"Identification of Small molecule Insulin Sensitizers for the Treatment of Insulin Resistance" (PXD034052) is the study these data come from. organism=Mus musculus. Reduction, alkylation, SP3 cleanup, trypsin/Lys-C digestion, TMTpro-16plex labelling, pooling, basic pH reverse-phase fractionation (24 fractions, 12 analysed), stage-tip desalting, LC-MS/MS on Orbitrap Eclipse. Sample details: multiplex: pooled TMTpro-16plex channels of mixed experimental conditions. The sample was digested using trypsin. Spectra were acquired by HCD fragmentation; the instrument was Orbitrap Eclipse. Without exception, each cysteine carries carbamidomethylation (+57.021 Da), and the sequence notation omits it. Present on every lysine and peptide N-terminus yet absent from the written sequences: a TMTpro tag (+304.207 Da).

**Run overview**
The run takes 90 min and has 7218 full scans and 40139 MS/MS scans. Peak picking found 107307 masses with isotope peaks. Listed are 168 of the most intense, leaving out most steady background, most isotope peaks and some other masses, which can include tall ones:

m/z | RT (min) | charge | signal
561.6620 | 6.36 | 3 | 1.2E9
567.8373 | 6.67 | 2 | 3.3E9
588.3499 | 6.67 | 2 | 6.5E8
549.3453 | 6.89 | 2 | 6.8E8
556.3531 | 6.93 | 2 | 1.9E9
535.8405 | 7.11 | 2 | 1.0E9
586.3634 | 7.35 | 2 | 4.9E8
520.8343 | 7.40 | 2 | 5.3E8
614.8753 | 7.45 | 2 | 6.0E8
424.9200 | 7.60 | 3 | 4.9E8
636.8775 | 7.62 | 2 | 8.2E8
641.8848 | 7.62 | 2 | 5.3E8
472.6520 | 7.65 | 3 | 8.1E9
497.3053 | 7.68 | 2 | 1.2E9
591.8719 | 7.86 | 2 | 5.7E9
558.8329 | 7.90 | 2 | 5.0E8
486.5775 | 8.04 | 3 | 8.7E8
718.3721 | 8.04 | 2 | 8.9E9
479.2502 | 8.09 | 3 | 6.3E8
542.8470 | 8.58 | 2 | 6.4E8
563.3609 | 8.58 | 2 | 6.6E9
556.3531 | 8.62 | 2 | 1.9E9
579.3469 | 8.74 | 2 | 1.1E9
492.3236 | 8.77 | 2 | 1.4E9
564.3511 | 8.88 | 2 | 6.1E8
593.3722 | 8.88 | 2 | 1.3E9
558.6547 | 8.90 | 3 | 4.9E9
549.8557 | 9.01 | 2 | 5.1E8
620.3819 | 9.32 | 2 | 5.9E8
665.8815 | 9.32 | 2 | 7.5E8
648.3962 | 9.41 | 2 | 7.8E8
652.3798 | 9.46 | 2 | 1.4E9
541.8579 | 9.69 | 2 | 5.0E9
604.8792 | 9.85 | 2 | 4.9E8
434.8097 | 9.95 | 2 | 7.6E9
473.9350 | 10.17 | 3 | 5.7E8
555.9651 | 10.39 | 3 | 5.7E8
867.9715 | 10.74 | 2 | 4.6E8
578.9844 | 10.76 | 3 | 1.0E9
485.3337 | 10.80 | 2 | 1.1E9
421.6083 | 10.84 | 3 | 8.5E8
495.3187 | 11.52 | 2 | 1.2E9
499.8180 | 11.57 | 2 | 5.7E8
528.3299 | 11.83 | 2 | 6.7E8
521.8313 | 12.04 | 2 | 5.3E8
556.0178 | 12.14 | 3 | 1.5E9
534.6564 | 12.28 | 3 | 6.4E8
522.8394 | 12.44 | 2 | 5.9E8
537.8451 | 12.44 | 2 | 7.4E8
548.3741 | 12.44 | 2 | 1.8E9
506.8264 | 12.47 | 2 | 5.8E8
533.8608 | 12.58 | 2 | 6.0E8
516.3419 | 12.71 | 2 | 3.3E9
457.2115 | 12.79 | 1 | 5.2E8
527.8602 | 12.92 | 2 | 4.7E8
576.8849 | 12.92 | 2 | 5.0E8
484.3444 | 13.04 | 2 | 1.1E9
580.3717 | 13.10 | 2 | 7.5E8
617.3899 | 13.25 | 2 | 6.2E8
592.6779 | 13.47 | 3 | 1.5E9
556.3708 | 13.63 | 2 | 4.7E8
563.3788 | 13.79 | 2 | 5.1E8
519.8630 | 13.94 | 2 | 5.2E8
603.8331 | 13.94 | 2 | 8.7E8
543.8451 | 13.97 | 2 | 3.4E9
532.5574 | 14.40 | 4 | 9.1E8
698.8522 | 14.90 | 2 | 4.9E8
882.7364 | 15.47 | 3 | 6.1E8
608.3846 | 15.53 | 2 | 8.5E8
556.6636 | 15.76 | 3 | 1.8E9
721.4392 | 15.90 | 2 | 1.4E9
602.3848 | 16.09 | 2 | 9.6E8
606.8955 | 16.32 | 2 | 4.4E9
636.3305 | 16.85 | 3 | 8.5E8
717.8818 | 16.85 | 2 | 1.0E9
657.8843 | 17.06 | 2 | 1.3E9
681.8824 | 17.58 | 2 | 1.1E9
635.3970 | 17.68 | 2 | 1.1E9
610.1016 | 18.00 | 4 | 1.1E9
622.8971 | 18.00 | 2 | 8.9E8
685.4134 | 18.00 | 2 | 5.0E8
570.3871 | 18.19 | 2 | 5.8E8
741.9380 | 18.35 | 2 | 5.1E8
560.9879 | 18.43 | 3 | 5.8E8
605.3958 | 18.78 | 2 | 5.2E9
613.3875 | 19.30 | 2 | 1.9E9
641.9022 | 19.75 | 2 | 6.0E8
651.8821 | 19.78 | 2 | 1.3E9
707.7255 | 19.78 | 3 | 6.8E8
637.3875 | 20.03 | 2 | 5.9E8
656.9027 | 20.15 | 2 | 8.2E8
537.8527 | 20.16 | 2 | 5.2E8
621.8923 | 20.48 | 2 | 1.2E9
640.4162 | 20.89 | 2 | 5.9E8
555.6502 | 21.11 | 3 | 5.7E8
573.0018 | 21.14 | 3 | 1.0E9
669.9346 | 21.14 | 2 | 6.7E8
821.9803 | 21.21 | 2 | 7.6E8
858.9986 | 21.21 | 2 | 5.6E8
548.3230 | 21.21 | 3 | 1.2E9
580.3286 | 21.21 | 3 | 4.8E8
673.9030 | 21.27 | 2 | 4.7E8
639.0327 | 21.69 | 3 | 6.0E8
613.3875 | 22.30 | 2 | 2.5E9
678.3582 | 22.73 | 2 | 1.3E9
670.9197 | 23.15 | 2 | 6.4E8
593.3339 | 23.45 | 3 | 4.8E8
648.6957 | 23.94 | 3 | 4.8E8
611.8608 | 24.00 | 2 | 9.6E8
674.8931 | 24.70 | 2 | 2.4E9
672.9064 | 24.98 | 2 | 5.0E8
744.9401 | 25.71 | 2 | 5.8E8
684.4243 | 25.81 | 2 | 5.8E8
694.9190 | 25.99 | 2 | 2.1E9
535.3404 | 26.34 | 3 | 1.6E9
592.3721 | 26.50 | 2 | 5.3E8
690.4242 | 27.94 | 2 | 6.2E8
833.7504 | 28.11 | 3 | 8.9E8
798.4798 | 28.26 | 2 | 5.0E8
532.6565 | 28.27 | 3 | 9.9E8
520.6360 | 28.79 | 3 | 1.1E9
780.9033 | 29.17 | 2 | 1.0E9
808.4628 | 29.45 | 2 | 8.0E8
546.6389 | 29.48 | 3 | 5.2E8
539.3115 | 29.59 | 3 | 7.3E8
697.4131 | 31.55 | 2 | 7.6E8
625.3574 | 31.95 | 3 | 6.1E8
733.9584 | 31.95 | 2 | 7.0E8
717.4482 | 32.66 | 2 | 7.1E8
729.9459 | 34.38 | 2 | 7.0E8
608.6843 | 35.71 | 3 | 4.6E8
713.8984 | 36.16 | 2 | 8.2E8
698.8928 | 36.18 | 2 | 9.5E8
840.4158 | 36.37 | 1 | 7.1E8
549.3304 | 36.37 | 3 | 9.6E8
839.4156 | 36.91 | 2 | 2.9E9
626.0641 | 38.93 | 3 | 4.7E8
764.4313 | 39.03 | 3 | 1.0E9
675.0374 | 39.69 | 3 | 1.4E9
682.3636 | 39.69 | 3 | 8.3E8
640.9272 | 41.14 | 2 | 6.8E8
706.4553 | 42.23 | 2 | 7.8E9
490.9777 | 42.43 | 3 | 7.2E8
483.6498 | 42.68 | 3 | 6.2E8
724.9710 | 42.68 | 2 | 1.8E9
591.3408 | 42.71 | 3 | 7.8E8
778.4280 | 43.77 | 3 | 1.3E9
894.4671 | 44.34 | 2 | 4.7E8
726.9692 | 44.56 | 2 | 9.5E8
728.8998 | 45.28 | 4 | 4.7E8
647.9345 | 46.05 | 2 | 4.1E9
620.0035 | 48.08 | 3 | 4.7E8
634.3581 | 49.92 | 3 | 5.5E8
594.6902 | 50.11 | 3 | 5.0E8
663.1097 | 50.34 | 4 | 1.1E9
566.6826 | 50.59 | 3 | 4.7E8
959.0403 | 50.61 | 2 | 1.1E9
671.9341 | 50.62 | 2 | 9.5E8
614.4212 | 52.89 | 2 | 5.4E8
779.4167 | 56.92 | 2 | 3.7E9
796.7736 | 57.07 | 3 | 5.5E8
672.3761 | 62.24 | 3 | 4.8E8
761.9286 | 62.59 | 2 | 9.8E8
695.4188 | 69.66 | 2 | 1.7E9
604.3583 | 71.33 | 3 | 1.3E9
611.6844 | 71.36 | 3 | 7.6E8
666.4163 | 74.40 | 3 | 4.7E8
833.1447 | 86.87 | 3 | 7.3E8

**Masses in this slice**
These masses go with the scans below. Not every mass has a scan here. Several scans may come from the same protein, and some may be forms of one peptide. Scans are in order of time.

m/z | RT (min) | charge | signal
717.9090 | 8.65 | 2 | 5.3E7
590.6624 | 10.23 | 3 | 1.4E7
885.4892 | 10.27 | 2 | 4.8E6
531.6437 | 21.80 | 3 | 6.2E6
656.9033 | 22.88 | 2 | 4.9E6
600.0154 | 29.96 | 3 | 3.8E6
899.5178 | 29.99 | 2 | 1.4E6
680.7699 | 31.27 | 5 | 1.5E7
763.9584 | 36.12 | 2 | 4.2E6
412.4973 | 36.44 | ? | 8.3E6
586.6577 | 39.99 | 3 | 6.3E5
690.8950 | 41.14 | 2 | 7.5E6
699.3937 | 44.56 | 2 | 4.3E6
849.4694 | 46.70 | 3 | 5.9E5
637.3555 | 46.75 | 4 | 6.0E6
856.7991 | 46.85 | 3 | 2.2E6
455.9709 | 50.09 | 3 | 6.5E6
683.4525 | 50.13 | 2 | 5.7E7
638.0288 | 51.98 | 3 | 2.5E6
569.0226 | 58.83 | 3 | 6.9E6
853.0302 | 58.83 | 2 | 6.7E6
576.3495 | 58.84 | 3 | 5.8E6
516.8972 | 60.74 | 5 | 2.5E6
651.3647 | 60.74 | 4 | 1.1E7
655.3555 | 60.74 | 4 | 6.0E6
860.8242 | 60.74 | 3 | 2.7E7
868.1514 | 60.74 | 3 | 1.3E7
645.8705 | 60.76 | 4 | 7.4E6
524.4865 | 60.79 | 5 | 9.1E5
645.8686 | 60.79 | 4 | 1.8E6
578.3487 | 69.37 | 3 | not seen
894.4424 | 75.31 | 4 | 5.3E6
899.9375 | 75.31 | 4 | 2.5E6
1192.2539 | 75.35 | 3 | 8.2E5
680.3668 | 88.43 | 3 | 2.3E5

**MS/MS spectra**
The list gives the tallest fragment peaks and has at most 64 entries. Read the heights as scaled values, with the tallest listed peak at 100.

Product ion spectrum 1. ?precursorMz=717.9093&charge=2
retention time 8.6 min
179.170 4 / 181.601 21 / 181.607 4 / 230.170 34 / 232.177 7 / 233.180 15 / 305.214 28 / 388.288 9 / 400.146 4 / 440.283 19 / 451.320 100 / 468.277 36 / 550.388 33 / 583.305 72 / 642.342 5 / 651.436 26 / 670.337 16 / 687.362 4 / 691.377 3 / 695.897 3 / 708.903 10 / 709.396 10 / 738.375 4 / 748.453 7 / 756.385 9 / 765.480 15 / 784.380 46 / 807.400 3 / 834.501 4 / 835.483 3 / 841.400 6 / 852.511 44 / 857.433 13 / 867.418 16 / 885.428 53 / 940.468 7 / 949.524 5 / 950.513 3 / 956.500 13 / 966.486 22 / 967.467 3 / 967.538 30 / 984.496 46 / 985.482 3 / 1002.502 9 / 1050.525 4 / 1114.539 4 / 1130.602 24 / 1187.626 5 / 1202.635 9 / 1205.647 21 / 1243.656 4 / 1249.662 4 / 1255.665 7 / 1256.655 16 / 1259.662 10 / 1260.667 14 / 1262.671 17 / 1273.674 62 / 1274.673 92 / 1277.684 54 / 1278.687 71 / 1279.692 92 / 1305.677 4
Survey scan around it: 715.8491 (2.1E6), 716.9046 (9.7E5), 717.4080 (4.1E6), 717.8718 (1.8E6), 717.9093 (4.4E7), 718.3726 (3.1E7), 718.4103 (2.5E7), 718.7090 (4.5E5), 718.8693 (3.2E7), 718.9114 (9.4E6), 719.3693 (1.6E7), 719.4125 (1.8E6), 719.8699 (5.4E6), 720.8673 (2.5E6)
Leading candidate: YDSNTVK [0.99]
Protein: Serine/threonine-protein kinase PAK 2 (Pak2, Q8CIN4)
Fragment assignments: 451.320: y1, 550.388: y2, 651.436: y3, 765.480: y4, 852.511: y5, 967.538: y6, 468.277: b1, 583.305: b2, 670.337: b3, 784.380: b4, 885.428: b5, 984.496: b6, 748.453: y4-NH3, 834.501: y5-H2O, 835.483: y5-NH3, 949.524: y6-H2O, 950.513: y6-NH3, 867.418: b5-H2O, 966.486: b6-H2O, 967.467: b6-NH3, 440.283: a1, 642.342: a3, 756.385: a4, 857.433: a5, 956.500: a6, 708.903: parent-H2O++, 709.396: parent-NH3++, 305.214: whole tag

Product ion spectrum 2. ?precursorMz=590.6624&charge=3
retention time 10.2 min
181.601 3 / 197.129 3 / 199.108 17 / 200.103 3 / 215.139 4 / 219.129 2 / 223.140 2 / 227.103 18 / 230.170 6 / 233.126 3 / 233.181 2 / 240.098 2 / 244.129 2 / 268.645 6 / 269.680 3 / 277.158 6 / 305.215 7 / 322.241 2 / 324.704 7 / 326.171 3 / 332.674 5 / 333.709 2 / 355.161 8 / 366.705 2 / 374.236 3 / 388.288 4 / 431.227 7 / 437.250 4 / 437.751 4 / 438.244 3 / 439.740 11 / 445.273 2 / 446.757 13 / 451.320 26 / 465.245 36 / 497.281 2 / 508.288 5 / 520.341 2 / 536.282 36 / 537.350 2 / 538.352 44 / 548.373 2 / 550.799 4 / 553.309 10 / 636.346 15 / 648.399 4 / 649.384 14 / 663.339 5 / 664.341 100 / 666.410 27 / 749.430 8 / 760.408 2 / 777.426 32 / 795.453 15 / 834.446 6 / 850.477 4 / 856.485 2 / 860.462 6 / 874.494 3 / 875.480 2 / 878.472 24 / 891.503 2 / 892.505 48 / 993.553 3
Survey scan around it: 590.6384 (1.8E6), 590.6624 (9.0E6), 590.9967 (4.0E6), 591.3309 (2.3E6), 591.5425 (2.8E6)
Leading candidate: CAQITPEQSK [0.99]
Protein: Serine/threonine-protein kinase PAK 2 (Pak2, Q8CIN4) (or a close relative)
Fragment assignments: 451.320: y1, 538.352: y2, 269.680: y2++, 666.410: y3, 333.709: y3++, 795.453: y4, 892.505: y5, 446.757: y5++, 993.553: y6, 497.281: y6++, 465.245: b1, 536.282: b2, 664.341: b3, 777.426: b4, 878.472: b5, 520.341: y2-H2O, 648.399: y3-H2O, 649.384: y3-NH3, 324.704: y3-H2O++, 874.494: y5-H2O, 875.480: y5-NH3, 437.751: y5-H2O++, 438.244: y5-NH3++, 860.462: b5-H2O, 437.250: a1, 508.288: a2, 636.346: a3, 749.430: a4, 850.477: a5, 197.129: internal IT-H2O, 199.108: internal TP, 200.103: internal AQ, 215.139: internal IT, 227.103: internal PE, 355.161: internal PEQ, 305.215: whole tag

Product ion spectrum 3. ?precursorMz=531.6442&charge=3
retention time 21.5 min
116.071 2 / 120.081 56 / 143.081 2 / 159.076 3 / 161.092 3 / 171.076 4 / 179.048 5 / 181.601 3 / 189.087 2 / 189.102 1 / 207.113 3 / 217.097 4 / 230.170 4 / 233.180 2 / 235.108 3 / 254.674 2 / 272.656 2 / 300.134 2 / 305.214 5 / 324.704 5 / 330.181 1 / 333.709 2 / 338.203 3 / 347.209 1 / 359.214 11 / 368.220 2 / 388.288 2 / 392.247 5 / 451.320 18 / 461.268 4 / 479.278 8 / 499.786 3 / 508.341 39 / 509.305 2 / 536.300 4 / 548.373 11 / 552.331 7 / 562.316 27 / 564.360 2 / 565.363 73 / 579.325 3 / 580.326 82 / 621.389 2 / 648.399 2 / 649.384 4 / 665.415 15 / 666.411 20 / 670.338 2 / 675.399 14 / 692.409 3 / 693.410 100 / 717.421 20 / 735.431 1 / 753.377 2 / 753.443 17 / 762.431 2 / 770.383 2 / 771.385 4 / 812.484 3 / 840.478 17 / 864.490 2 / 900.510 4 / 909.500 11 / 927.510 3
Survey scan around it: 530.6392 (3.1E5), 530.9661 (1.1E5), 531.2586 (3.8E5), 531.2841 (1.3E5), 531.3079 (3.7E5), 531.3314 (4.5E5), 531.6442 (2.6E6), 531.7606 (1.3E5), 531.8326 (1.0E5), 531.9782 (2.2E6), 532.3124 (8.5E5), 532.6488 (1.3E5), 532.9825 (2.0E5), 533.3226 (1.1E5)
Leading candidate: SSTIFSTGGK [0.99]
Protein: Serine/threonine-protein kinase PAK 2 (Pak2, Q8CIN4)
Fragment assignments: 451.320: y1, 508.341: y2, 254.674: y2++, 565.363: y3, 666.411: y4, 333.709: y4++, 753.443: y5, 900.510: y6, 392.247: b1, 479.278: b2, 580.326: b3, 693.410: b4, 840.478: b5, 927.510: b6, 648.399: y4-H2O, 649.384: y4-NH3, 324.704: y4-H2O++, 735.431: y5-H2O, 368.220: y5-H2O++, 461.268: b2-H2O, 562.316: b3-H2O, 675.399: b4-H2O, 909.500: b6-H2O, 552.331: a3, 665.415: a4, 812.484: a5, 159.076: internal TG, 161.092: internal ST-CO, 171.076: internal ST-H2O, 189.087: internal ST, 207.113: internal FS-CO, 217.097: internal FS-H2O, 235.108: internal FS, 120.081: Imm-F, 305.214: whole tag

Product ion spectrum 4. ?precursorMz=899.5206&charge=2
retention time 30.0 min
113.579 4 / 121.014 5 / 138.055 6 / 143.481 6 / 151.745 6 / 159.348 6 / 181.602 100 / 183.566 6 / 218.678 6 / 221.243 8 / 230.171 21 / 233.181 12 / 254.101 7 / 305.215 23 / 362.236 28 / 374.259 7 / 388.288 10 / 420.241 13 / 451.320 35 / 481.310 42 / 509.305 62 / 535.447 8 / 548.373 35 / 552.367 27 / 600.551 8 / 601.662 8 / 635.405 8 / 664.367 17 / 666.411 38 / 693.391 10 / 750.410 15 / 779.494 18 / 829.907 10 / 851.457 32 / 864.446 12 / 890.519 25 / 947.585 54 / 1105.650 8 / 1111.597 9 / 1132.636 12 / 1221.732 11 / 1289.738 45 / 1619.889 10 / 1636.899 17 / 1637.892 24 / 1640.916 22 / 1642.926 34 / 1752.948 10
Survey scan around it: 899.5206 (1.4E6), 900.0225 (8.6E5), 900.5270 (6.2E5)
Leading candidate: GFPSGTPALNTK [0.99]
Protein: Serine/threonine-protein kinase PAK 2 (Pak2, Q8CIN4)
Fragment assignments: 451.320: y1, 552.367: y2, 666.411: y3, 779.494: y4, 947.585: y6, 1105.650: y8, 1289.738: y10, 362.236: b1, 509.305: b2, 693.391: b4, 750.410: b5, 851.457: b6, 1132.636: b9, 481.310: a2, 890.519: parent-H2O++, 305.215: whole tag

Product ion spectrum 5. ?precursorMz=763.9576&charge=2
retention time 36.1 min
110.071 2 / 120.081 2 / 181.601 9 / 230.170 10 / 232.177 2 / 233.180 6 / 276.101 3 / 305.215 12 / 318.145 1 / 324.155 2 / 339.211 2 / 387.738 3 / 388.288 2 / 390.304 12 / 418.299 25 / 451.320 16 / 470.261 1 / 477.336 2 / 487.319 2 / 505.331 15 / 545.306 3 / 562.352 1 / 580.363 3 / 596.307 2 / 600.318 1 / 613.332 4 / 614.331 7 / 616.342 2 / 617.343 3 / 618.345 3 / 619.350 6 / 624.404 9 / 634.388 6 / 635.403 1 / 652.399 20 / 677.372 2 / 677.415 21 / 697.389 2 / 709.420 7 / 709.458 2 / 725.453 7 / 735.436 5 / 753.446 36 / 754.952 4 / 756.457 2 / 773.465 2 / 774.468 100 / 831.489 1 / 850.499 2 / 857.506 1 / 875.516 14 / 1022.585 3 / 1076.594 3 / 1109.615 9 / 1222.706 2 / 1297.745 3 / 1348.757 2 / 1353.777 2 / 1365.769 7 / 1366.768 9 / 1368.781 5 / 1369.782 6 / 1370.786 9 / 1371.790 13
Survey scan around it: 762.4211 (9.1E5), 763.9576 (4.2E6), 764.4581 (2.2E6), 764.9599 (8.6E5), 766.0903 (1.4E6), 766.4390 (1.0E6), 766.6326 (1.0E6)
Leading candidate: LSFTPPEK [0.99]
Protein: Serine/threonine-protein kinase PAK 2 (Pak2, Q8CIN4)
Fragment assignments: 451.320: y1, 580.363: y2, 677.415: y3, 774.468: y4, 387.738: y4++, 875.516: y5, 1022.585: y6, 1109.615: y7, 418.299: b1, 505.331: b2, 652.399: b3, 753.446: b4, 850.499: b5, 1076.594: b7, 562.352: y2-H2O, 756.457: y4-H2O, 857.506: y5-H2O, 487.319: b2-H2O, 634.388: b3-H2O, 735.436: b4-H2O, 390.304: a1, 477.336: a2, 624.404: a3, 725.453: a4, 754.952: parent-H2O++, 324.155: internal PPE, 120.081: Imm-F, 305.215: whole tag

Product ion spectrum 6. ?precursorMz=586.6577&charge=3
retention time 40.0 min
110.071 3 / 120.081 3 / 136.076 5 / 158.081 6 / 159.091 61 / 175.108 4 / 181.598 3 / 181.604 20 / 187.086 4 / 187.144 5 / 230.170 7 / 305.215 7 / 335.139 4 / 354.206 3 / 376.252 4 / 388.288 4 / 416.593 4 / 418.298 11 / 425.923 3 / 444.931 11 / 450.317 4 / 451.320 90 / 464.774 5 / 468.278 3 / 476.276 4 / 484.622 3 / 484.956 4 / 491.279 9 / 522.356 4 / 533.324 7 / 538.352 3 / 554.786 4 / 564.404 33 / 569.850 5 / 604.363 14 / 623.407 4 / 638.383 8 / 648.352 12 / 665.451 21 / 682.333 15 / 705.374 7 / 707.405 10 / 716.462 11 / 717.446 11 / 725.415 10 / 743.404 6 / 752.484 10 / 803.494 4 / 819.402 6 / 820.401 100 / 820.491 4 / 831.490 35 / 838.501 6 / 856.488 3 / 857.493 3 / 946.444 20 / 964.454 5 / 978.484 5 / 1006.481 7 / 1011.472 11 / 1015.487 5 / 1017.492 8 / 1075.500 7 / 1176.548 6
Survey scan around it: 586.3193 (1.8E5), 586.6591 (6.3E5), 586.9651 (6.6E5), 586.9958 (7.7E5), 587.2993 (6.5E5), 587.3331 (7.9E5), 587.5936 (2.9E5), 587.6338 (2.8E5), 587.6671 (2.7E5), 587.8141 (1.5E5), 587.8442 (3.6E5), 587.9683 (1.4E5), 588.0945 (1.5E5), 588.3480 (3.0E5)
Leading candidate: LDDGDWSTLK [0.99]
Protein: Cytoplasmic dynein 2 intermediate chain 2 (Dync2i2, Q5U4F6)
Fragment assignments: 451.320: y1, 564.404: y2, 665.451: y3, 752.484: y4, 418.298: b1, 533.324: b2, 648.352: b3, 705.374: b4, 820.401: b5, 1006.481: b6, 1075.500: b7-H2O, 1176.548: b8-H2O, 978.484: a6, 159.091: Imm-W, 305.215: whole tag

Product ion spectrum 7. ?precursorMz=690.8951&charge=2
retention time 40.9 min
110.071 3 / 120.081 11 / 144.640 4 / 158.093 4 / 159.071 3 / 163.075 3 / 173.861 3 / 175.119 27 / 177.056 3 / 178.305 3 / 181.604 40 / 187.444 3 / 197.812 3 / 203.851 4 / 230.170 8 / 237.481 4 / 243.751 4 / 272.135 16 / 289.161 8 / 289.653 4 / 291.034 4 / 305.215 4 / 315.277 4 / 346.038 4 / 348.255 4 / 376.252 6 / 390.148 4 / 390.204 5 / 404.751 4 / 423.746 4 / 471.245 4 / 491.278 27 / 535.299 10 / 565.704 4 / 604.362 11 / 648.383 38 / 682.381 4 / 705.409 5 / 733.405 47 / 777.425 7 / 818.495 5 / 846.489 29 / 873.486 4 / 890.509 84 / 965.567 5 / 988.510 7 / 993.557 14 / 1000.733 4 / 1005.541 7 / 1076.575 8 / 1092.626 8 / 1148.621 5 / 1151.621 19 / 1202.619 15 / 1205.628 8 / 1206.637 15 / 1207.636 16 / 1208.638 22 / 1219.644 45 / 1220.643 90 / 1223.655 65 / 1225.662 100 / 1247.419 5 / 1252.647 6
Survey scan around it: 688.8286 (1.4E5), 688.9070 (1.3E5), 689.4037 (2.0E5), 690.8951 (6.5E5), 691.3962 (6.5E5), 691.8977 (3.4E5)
Leading candidate: ADIELFVNR [0.99]
Protein: Transmembrane 9 superfamily member 2 (Tm9sf2, P58021)
Fragment assignments: 175.119: y1, 289.161: y2, 535.299: y4, 648.383: y5, 777.425: y6, 890.509: y7, 1005.541: y8, 376.252: b1, 491.278: b2, 604.362: b3, 733.405: b4, 846.489: b5, 993.557: b6, 1092.626: b7, 158.093: y1-NH3, 272.135: y2-NH3, 873.486: y7-NH3, 988.510: y8-NH3, 348.255: a1, 705.409: a4, 818.495: a5, 965.567: a6, 682.381: parent-NH3++, 390.204: internal ELF, 471.245: internal DIEL, 120.081: Imm-F, 305.215: whole tag

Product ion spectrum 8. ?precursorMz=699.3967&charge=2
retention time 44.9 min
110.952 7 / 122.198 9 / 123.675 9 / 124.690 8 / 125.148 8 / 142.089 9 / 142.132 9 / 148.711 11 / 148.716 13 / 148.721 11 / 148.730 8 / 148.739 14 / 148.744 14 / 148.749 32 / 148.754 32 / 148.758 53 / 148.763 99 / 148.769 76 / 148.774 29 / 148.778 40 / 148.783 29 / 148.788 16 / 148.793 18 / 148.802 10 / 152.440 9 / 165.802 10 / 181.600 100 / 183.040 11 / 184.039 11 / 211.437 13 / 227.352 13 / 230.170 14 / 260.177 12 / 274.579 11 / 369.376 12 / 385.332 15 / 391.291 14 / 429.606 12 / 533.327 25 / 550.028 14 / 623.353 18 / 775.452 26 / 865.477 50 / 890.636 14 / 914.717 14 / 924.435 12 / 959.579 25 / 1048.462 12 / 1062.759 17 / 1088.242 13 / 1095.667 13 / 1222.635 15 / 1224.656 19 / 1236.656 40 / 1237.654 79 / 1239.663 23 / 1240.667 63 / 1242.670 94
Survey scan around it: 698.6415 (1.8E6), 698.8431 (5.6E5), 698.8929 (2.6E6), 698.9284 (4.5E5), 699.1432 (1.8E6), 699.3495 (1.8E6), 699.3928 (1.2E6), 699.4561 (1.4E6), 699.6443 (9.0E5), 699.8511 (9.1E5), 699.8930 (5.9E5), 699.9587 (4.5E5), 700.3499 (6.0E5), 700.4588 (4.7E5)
Leading candidate: no reliable match

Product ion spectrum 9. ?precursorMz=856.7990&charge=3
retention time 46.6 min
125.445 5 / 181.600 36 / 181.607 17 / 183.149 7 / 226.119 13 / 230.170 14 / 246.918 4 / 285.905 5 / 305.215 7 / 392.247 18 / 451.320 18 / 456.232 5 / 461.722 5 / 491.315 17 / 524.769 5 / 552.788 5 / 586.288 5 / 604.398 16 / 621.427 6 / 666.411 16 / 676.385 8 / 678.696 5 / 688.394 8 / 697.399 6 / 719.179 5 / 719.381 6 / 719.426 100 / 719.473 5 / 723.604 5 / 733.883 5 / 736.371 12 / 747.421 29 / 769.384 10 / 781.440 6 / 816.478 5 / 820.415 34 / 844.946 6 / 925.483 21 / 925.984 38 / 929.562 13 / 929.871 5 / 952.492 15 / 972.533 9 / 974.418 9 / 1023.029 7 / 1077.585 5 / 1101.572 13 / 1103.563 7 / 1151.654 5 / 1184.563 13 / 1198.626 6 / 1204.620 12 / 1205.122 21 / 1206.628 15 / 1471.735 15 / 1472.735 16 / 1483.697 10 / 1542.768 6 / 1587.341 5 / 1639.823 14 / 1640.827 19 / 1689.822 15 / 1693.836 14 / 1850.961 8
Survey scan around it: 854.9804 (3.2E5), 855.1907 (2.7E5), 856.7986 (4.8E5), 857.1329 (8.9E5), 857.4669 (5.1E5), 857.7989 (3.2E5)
Leading candidate: SVIDPIPAPVGDSNVDSGAK, carrying a sodium ion in place of a proton (+21.982 Da) at an undetermined site [0.90]
Protein: Serine/threonine-protein kinase PAK 2 (Pak2, Q8CIN4)
Fragment assignments: 451.320: y1, 666.411: y4, 781.440: y5, 1471.735: y12, 736.371: y12++, 1542.768: y13, 1639.823: y14, 820.415: y14++, 925.483: y16++, 392.247: b1, 491.315: b2, 604.398: b3, 719.426: b4, 816.478: b5, 929.562: b6, 305.215: whole tag, 925.984: y16++ iso1, 1472.735: y12 iso1, 1640.827: y14 iso1

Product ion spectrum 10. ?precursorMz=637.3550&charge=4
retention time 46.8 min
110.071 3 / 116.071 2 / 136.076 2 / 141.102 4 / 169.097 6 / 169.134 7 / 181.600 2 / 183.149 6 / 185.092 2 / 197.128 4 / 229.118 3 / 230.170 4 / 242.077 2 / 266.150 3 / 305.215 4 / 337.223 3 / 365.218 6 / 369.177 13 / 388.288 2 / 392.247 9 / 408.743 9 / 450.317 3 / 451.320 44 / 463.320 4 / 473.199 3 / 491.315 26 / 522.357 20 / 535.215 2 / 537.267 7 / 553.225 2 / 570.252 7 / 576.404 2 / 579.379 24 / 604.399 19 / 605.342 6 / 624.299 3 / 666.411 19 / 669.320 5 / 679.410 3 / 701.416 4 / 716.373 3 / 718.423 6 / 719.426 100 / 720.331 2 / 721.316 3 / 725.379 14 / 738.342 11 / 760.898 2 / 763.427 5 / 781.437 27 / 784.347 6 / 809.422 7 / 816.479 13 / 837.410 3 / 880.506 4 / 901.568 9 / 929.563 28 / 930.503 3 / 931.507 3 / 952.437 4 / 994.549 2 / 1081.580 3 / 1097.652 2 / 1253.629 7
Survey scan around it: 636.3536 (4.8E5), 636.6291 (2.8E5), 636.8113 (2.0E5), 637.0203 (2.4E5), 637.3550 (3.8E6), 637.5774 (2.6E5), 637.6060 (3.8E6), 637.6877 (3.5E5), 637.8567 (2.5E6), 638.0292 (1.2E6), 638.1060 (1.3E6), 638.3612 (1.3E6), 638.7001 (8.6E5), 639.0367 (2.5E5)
Against scan 9, the neutral mass is about 21.98 Da lighter. Recurring here: that scan's b2, b3, b4, b5, b6, y1, y4 and y5. Shifted by that mass, divided by the ion's charge: that scan's y12++ to 725.379, y14++ to 809.422.
Leading candidate: SVIDPIPAPVGDSNVDSGAK [0.99]
Protein: Serine/threonine-protein kinase PAK 2 (Pak2, Q8CIN4)
Fragment assignments: 451.320: y1, 522.357: y2, 579.379: y3, 666.411: y4, 781.437: y5, 880.506: y6, 994.549: y7, 1081.580: y8, 1253.629: y10, 725.379: y12++, 760.898: y13++, 809.422: y14++, 392.247: b1, 491.315: b2, 604.399: b3, 719.426: b4, 816.479: b5, 929.563: b6, 1097.652: b8, 763.427: y5-H2O, 716.373: y12-H2O++, 701.416: b4-H2O, 463.320: a2, 576.404: a3, 901.568: a6, 141.102: internal PA-CO, 169.097: internal PA, 169.134: internal PV-CO, 197.128: internal PV, 229.118: internal ID, 266.150: internal PAP, 365.218: internal PAPV, 369.177: internal PVGD, 537.267: internal PAPVGD, 570.252: internal PVGDSN, 305.215: whole tag

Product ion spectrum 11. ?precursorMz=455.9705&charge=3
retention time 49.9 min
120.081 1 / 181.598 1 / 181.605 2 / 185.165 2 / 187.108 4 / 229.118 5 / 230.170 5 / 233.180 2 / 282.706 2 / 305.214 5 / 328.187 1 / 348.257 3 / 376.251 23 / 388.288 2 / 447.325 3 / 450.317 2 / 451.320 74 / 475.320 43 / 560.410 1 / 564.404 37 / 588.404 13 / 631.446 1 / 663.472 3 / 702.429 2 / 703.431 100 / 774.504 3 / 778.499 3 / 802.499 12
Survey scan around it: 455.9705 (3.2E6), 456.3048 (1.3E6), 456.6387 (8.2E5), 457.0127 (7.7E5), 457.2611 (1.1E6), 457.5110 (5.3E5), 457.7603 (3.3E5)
Leading candidate: AVLDVLK [0.99]
Protein: Serine/threonine-protein kinase PAK 2 (Pak2, Q8CIN4) (or a close relative)
Fragment assignments: 451.320: y1, 564.404: y2, 282.706: y2++, 663.472: y3, 778.499: y4, 376.251: b1, 475.320: b2, 588.404: b3, 703.431: b4, 802.499: b5, 348.257: a1, 447.325: a2, 560.410: a3, 774.504: a5, 229.118: internal LD, 328.187: internal VLD, 305.214: whole tag

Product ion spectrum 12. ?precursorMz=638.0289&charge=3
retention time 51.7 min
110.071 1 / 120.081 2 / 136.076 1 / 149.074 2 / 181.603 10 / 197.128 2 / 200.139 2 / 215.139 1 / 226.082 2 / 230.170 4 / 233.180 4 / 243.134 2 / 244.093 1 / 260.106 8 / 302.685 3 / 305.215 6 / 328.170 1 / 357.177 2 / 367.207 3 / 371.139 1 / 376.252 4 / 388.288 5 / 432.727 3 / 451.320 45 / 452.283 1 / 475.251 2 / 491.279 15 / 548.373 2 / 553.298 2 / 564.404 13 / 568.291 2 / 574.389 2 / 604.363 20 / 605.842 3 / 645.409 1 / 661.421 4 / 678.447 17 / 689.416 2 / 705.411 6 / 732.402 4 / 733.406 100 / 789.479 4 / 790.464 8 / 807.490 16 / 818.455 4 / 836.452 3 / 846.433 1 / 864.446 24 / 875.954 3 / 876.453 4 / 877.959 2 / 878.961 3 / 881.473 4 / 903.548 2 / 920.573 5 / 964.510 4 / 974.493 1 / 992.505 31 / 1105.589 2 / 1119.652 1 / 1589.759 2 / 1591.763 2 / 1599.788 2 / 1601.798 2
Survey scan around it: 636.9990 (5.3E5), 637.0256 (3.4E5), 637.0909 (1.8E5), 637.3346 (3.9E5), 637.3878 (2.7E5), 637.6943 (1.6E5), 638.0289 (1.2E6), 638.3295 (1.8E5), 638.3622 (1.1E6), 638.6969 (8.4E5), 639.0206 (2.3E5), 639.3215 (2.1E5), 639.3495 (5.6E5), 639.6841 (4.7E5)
Leading candidate: ADLEMQIENLK [0.99]
Protein: Keratin, type I cytoskeletal 17 (Krt17, Q9QWL7) (or a close relative), a common contaminant
Fragment assignments: 451.320: y1, 564.404: y2, 678.447: y3, 807.490: y4, 920.573: y5, 376.252: b1, 491.279: b2, 604.363: b3, 733.406: b4, 864.446: b5, 992.505: b6, 1105.589: b7, 661.421: y3-NH3, 789.479: y4-H2O, 790.464: y4-NH3, 903.548: y5-NH3, 846.433: b5-H2O, 974.493: b6-H2O, 705.411: a4, 836.452: a5, 964.510: a6, 215.139: internal LE-CO, 226.082: internal EN-H2O, 243.134: internal LE, 244.093: internal EN, 260.106: internal MQ, 357.177: internal IEN, 305.215: whole tag

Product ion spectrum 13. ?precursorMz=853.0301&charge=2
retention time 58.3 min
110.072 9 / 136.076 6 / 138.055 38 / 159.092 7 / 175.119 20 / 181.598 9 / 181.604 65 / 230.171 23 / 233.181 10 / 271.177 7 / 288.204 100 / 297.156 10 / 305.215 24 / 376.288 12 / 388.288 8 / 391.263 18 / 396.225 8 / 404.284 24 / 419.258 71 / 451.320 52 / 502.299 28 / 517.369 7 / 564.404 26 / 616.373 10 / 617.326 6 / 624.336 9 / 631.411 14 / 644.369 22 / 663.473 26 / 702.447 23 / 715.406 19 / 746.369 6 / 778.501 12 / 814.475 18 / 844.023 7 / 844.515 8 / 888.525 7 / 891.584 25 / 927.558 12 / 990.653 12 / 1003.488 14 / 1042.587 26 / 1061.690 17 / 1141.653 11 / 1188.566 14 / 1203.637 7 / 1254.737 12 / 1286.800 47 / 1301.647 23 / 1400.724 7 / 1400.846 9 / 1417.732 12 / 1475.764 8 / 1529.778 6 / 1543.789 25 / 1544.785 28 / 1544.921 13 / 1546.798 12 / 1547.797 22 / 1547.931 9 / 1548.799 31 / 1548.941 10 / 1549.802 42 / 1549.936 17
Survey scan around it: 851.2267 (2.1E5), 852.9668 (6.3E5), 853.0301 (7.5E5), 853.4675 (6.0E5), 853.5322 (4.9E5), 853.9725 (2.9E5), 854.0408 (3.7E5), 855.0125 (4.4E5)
Against scan 11, this peptide measures about 339.16 Da heavier. The peaks in common include scan 11's y1, y2, y3 and y4. Moved by the same mass: scan 11's b1 to 715.406 (b4 here), b2 to 814.475 (b5 here), b3 to 927.558 (b6 here), b4 to 1042.587 (b7 here), b5 to 1141.653 (b8 here).
Leading candidate: NPQAVLDVLK [0.99]
Protein: Serine/threonine-protein kinase PAK 2 (Pak2, Q8CIN4) (or a close relative)
Fragment assignments: 451.320: y1, 564.404: y2, 663.473: y3, 778.501: y4, 891.584: y5, 990.653: y6, 1061.690: y7, 1286.800: y9, 419.258: b1, 644.369: b3, 715.406: b4, 814.475: b5, 927.558: b6, 1042.587: b7, 1141.653: b8, 1254.737: b9, 391.263: a1, 616.373: a3, 844.023: parent-H2O++, 844.515: parent-NH3++, 297.156: internal PQA, 396.225: internal PQAV, 624.336: internal PQAVLD, 305.215: whole tag

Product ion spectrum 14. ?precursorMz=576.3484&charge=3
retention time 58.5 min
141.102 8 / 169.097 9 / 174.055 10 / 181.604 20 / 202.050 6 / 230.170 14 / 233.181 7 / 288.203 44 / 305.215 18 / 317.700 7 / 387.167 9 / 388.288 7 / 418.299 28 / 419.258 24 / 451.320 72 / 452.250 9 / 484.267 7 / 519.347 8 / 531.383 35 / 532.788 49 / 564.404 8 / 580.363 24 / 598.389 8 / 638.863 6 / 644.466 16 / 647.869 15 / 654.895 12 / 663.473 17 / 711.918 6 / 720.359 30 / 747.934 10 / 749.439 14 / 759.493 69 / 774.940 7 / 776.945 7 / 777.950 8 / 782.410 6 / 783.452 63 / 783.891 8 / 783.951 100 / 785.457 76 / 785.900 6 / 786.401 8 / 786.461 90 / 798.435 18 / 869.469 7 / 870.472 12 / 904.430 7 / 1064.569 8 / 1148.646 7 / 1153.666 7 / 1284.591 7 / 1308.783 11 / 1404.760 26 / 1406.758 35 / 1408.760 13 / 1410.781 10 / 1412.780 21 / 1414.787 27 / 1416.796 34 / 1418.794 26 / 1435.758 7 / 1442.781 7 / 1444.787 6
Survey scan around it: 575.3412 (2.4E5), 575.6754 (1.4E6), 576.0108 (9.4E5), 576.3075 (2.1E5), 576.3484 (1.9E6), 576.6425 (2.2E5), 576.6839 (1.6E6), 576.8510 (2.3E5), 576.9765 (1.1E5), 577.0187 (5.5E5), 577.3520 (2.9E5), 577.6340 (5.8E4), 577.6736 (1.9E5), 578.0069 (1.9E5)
Leading candidate: ILLLNEM[Oxidation]EK [0.25]; alternatively NPQAVLDVLK with a sodium ion in place of a proton (+21.982 Da) (unlocalised) [0.20]
Fragment assignments for the leading candidate: 451.320: y1, 580.363: y2, 418.299: b1, 531.383: b2, 644.466: b3, 305.215: whole tag

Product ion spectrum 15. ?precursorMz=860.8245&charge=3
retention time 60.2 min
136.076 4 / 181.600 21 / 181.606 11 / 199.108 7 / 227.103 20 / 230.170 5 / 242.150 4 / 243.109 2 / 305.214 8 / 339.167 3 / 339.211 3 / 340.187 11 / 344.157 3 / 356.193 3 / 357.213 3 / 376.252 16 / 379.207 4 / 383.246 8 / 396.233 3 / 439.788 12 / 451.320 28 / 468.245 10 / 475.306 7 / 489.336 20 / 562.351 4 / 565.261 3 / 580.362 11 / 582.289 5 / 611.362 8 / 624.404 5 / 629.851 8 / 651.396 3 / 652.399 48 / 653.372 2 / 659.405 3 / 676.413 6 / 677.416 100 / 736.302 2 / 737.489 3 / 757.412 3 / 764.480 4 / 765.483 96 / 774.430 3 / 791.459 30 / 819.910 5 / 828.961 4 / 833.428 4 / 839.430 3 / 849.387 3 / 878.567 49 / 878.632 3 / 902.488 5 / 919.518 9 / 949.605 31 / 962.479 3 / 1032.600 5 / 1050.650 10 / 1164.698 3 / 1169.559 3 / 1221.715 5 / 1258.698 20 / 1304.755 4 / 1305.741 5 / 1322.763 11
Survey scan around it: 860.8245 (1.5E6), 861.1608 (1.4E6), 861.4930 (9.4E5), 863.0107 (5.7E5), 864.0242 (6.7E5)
Leading candidate: ALYLIATNGTPELQNPEK [0.99]
Protein: Serine/threonine-protein kinase PAK 2 (Pak2, Q8CIN4) (or a close relative)
Fragment assignments: 451.320: y1, 580.362: y2, 677.416: y3, 339.211: y3++, 791.459: y4, 396.233: y4++, 919.518: y5, 1032.600: y6, 1258.698: y8, 629.851: y8++, 376.252: b1, 489.336: b2, 652.399: b3, 765.483: b4, 878.567: b5, 949.605: b6, 1050.650: b7, 1164.698: b8, 1221.715: b9, 1322.763: b10, 562.351: y2-H2O, 659.405: y3-H2O, 774.430: y4-NH3, 902.488: y5-NH3, 1304.755: b10-H2O, 1305.741: b10-NH3, 624.404: a3, 737.489: a4, 199.108: internal TP, 227.103: internal PE, 242.150: internal LQ, 243.109: internal QN, 340.187: internal PEL, 344.157: internal ATNG, 356.193: internal LQN, 468.245: internal PELQ, 582.289: internal PELQN, 136.076: Imm-Y, 305.214: whole tag

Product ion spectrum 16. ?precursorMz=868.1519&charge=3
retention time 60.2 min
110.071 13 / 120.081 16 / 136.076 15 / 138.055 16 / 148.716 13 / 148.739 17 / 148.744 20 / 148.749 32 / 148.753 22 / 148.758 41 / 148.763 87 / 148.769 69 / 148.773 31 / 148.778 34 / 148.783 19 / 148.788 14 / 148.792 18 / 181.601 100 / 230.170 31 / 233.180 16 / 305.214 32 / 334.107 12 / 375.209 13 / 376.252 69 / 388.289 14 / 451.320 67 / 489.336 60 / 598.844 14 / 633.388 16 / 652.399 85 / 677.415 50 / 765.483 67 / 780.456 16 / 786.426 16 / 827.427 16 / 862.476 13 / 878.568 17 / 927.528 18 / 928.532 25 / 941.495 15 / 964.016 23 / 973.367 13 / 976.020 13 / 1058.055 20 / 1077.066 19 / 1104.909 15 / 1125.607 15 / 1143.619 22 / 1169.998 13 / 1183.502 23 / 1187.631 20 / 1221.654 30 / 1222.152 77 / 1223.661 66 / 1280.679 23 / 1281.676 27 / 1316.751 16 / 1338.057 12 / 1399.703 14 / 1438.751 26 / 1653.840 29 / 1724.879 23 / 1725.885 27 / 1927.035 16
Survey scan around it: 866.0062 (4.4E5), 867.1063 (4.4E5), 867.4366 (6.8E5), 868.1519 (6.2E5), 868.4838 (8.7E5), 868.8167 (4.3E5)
Against scan 15, the neutral mass is about 21.98 Da heavier. Recurring here: that scan's b1, b2, b3, b4, b5, y1 and y3. Shifted by that mass: scan 15's y8 to 1280.679.
Leading candidate: ALYLIATNGTPELQNPEK + a sodium ion in place of a proton (+21.982 Da) (site open) [0.90]
Protein: Serine/threonine-protein kinase PAK 2 (Pak2, Q8CIN4) (or a close relative)
Fragment assignments: 451.320: y1, 677.415: y3, 1280.679: y8, 1438.751: y10, 1653.840: y12, 827.427: y12++, 1724.879: y13, 976.020: y15++, 376.252: b1, 489.336: b2, 652.399: b3, 765.483: b4, 878.568: b5, 862.476: parent-NH3+++, 136.076: Imm-Y, 305.214: whole tag, 1281.676: y8 iso1, 1725.885: y13 iso1

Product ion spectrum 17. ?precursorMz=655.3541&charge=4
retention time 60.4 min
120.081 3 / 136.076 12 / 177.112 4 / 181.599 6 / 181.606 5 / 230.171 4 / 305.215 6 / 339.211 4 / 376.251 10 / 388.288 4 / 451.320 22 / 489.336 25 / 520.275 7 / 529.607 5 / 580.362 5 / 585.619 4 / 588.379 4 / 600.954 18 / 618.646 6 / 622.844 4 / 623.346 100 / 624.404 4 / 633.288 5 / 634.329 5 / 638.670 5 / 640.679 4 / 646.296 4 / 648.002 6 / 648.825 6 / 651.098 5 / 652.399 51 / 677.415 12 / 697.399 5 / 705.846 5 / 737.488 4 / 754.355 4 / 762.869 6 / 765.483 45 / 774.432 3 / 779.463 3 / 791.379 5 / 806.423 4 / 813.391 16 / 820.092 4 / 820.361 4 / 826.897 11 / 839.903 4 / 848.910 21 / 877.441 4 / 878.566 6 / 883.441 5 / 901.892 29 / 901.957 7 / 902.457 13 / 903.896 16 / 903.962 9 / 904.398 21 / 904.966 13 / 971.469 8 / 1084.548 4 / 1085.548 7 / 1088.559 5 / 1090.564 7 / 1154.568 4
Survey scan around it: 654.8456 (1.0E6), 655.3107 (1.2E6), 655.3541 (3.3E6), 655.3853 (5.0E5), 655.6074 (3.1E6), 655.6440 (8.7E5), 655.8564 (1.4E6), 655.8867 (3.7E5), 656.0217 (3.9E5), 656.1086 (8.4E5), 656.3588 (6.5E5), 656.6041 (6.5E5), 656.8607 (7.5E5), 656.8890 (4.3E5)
Relative to scan 15, this peptide measures about 37.94 Da heavier. Recurring here: scan 15's b2, b3, b4, b5, y1, y2, y3 and y3++. Moved by the same mass, divided by the ion's charge: that scan's y8++ to 648.825.
Leading candidate: ALYLIATNGTPELQNPEK plus a calcium ion in place of two protons (+37.947 Da), site not determined [0.90]
Protein: Serine/threonine-protein kinase PAK 2 (Pak2, Q8CIN4) (or a close relative)
Fragment assignments: 451.320: y1, 580.362: y2, 677.415: y3, 339.211: y3++, 648.825: y8++, 376.251: b1, 489.336: b2, 652.399: b3, 765.483: b4, 878.566: b5, 774.432: y4-NH3, 826.897: y12-NH3++, 624.404: a3, 737.488: a4, 651.098: parent-NH3++++, 136.076: Imm-Y, 305.215: whole tag

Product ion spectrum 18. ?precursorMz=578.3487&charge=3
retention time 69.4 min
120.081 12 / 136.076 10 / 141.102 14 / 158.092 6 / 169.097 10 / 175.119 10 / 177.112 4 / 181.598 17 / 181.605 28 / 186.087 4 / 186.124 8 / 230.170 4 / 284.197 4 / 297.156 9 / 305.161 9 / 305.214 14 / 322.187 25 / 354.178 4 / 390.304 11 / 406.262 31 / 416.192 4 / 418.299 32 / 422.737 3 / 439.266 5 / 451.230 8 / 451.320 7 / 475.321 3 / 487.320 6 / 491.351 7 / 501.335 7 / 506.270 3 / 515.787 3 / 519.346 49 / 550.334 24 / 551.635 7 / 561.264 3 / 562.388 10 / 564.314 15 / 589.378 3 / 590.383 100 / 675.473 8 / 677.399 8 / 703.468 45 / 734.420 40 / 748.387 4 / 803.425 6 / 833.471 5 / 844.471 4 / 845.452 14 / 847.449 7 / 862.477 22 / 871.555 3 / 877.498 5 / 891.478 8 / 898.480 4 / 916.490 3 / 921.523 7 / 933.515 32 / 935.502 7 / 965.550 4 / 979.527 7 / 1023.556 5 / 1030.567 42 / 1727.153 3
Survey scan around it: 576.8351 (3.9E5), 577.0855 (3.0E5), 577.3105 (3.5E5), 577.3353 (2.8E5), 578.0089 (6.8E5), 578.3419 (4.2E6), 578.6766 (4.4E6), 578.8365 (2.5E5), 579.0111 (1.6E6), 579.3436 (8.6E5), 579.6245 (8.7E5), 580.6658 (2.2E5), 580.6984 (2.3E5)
Leading candidate: TIALPAQGLIEFR [0.99]
Protein: Transcriptional activator protein Pur-alpha (Pura, P42669) (or a close relative)
Fragment assignments: 175.119: y1, 322.187: y2, 451.230: y3, 564.314: y4, 677.399: y5, 734.420: y6, 862.477: y7, 933.515: y8, 1030.567: y9, 515.787: y9++, 406.262: b1, 519.346: b2, 590.383: b3, 703.468: b4, 871.555: b6, 158.092: y1-NH3, 305.161: y2-NH3, 844.471: y7-H2O, 845.452: y7-NH3, 422.737: y7-H2O++, 916.490: y8-NH3, 501.335: b2-H2O, 491.351: a2, 562.388: a3, 675.473: a4, 141.102: internal PA-CO, 169.097: internal PA, 186.087: internal QG, 284.197: internal GLI, 297.156: internal PAQ, 354.178: internal PAQG, 120.081: Imm-F, 305.214: whole tag

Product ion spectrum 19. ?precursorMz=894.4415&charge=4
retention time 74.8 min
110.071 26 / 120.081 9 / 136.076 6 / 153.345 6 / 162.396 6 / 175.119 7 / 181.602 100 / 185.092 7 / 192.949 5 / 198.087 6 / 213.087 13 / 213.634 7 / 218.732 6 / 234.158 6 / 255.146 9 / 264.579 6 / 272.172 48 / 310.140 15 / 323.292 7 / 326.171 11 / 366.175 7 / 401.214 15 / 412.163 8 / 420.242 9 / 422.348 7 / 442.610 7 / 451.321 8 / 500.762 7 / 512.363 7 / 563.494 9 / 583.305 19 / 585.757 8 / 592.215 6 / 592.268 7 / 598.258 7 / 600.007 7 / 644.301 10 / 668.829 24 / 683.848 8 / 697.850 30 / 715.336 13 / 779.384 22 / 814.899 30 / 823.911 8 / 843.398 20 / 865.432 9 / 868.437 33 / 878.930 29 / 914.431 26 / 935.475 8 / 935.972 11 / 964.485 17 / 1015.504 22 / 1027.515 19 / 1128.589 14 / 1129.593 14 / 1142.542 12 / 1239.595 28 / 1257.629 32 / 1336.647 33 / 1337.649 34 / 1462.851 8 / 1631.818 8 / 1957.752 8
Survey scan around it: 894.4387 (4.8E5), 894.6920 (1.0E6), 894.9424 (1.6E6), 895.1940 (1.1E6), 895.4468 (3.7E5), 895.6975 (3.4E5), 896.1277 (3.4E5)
Leading candidate: DYLGDFIEHYAQLGPSQPPDLAQAQDEPR [0.99]
Protein: Transcriptional activator protein Pur-alpha (Pura, P42669)
Fragment assignments: 175.119: y1, 272.172: y2, 401.214: y3, 644.301: y5, 715.336: y6, 843.398: y7, 914.431: y8, 1027.515: y9, 1142.542: y10, 1239.595: y11, 1336.647: y12, 668.829: y12++, 420.242: b1, 583.305: b2, 868.437: b5, 1015.504: b6, 1128.589: b7, 1257.629: b8, 697.850: b9++, 779.384: b10++, 814.899: b11++, 878.930: b12++, 935.475: b13++, 255.146: y2-NH3, 185.092: internal PS, 213.087: internal PD, 310.140: internal PPD, 326.171: internal PDL, 110.071: Imm-H, 120.081: Imm-F, 136.076: Imm-Y, 935.972: b13++ iso1, 1129.593: b7 iso1, 1337.649: y12 iso1

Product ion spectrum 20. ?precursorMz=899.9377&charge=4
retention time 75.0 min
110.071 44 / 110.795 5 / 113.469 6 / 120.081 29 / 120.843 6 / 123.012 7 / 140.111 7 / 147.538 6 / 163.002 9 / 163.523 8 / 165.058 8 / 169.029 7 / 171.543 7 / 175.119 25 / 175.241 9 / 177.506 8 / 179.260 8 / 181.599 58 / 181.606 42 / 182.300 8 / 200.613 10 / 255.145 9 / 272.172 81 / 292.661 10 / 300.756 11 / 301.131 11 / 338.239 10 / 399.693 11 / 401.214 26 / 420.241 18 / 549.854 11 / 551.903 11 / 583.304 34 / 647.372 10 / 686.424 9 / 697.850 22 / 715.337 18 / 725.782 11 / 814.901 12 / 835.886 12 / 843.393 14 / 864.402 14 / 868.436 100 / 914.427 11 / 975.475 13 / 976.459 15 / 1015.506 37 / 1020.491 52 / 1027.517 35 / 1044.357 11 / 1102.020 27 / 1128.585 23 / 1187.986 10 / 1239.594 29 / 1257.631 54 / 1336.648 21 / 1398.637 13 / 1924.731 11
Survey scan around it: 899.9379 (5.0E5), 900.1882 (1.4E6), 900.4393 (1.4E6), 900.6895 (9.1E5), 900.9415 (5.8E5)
Leading candidate: unassigned

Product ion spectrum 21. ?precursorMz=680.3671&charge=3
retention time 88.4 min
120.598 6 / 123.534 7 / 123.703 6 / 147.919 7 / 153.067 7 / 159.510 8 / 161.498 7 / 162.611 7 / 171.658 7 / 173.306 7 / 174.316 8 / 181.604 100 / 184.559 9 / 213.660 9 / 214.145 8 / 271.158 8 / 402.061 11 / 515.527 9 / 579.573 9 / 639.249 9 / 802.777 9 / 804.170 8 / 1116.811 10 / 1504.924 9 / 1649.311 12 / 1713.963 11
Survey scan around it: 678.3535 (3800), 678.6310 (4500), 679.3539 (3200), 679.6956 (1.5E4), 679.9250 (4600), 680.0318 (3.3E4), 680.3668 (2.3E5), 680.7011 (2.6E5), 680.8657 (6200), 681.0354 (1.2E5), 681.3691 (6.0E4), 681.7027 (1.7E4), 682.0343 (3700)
Leading candidate: unassigned

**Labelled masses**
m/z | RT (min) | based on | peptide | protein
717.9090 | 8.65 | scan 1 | YDSNTVK | Pak2
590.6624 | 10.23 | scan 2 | CAQITPEQSK | Pak2 (or a close relative)
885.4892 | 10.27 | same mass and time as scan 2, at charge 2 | CAQITPEQSK | Pak2 (or a close relative)
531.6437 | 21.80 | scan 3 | SSTIFSTGGK | Pak2
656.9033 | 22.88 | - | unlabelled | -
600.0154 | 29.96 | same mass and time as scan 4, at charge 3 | GFPSGTPALNTK | Pak2
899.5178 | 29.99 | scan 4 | GFPSGTPALNTK | Pak2
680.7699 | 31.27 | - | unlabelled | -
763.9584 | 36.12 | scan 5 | LSFTPPEK | Pak2
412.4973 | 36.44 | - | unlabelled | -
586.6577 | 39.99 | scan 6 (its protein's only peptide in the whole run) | LDDGDWSTLK | Dync2i2 (rests on one peptide)
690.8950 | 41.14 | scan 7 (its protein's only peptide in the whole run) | ADIELFVNR | Tm9sf2 (rests on one peptide)
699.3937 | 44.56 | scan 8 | unlabelled | -
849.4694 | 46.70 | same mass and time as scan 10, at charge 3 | SVIDPIPAPVGDSNVDSGAK | Pak2
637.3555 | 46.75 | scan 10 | SVIDPIPAPVGDSNVDSGAK | Pak2
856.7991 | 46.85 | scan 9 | SVIDPIPAPVGDSNVDSGAK with a sodium ion in place of a proton (+21.982 Da) (unlocalised) | Pak2
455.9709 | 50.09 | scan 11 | AVLDVLK | Pak2 (or a close relative)
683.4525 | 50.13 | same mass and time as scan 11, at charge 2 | AVLDVLK | Pak2 (or a close relative)
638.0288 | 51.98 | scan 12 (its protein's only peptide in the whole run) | ADLEMQIENLK | Krt17 (or a close relative), a contaminant (rests on one peptide)
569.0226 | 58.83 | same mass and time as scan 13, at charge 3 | NPQAVLDVLK | Pak2 (or a close relative)
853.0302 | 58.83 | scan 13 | NPQAVLDVLK | Pak2 (or a close relative)
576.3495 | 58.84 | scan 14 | ILLLNEM[Oxidation]EK (only a guess) | -
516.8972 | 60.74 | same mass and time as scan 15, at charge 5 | ALYLIATNGTPELQNPEK | Pak2 (or a close relative)
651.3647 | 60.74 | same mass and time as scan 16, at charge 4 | ALYLIATNGTPELQNPEK, carrying a sodium ion in place of a proton (+21.982 Da) at an undetermined site | Pak2 (or a close relative)
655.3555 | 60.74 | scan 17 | ALYLIATNGTPELQNPEK plus a calcium ion in place of two protons (+37.947 Da), site not determined | Pak2 (or a close relative)
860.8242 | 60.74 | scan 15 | ALYLIATNGTPELQNPEK | Pak2 (or a close relative)
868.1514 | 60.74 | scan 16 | ALYLIATNGTPELQNPEK, carrying a sodium ion in place of a proton (+21.982 Da) at an undetermined site | Pak2 (or a close relative)
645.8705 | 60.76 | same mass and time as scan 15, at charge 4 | ALYLIATNGTPELQNPEK | Pak2 (or a close relative)
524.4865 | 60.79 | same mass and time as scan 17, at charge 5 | ALYLIATNGTPELQNPEK, carrying a calcium ion in place of two protons (+37.947 Da) at an undetermined site | Pak2 (or a close relative)
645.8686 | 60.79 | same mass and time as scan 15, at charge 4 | ALYLIATNGTPELQNPEK | Pak2 (or a close relative)
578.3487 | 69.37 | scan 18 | TIALPAQGLIEFR | Pura (or a close relative)
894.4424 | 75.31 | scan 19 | DYLGDFIEHYAQLGPSQPPDLAQAQDEPR | Pura
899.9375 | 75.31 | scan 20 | unlabelled | -
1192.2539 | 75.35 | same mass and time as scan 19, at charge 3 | DYLGDFIEHYAQLGPSQPPDLAQAQDEPR | Pura
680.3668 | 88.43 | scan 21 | unlabelled | -

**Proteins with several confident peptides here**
- Scans 1, 2, 3, 4, 5, 9, 10, 11, 13, 15, 16 and 17: 9 peptides of Serine/threonine-protein kinase PAK 2 (Pak2, Q8CIN4). These scans cover residues 19-28, 119-128, 130-136, 140-147, 149-160, 197-216, 390-399 and 451-468 of its 524 residues. 4 of the peptides could also come from a close relative.
- Scans 18 and 19: 2 peptides of Transcriptional activator protein Pur-alpha (Pura, P42669). These scans cover residues 111-139 and 186-198 of its 321 residues. 1 of the peptides could also come from a close relative.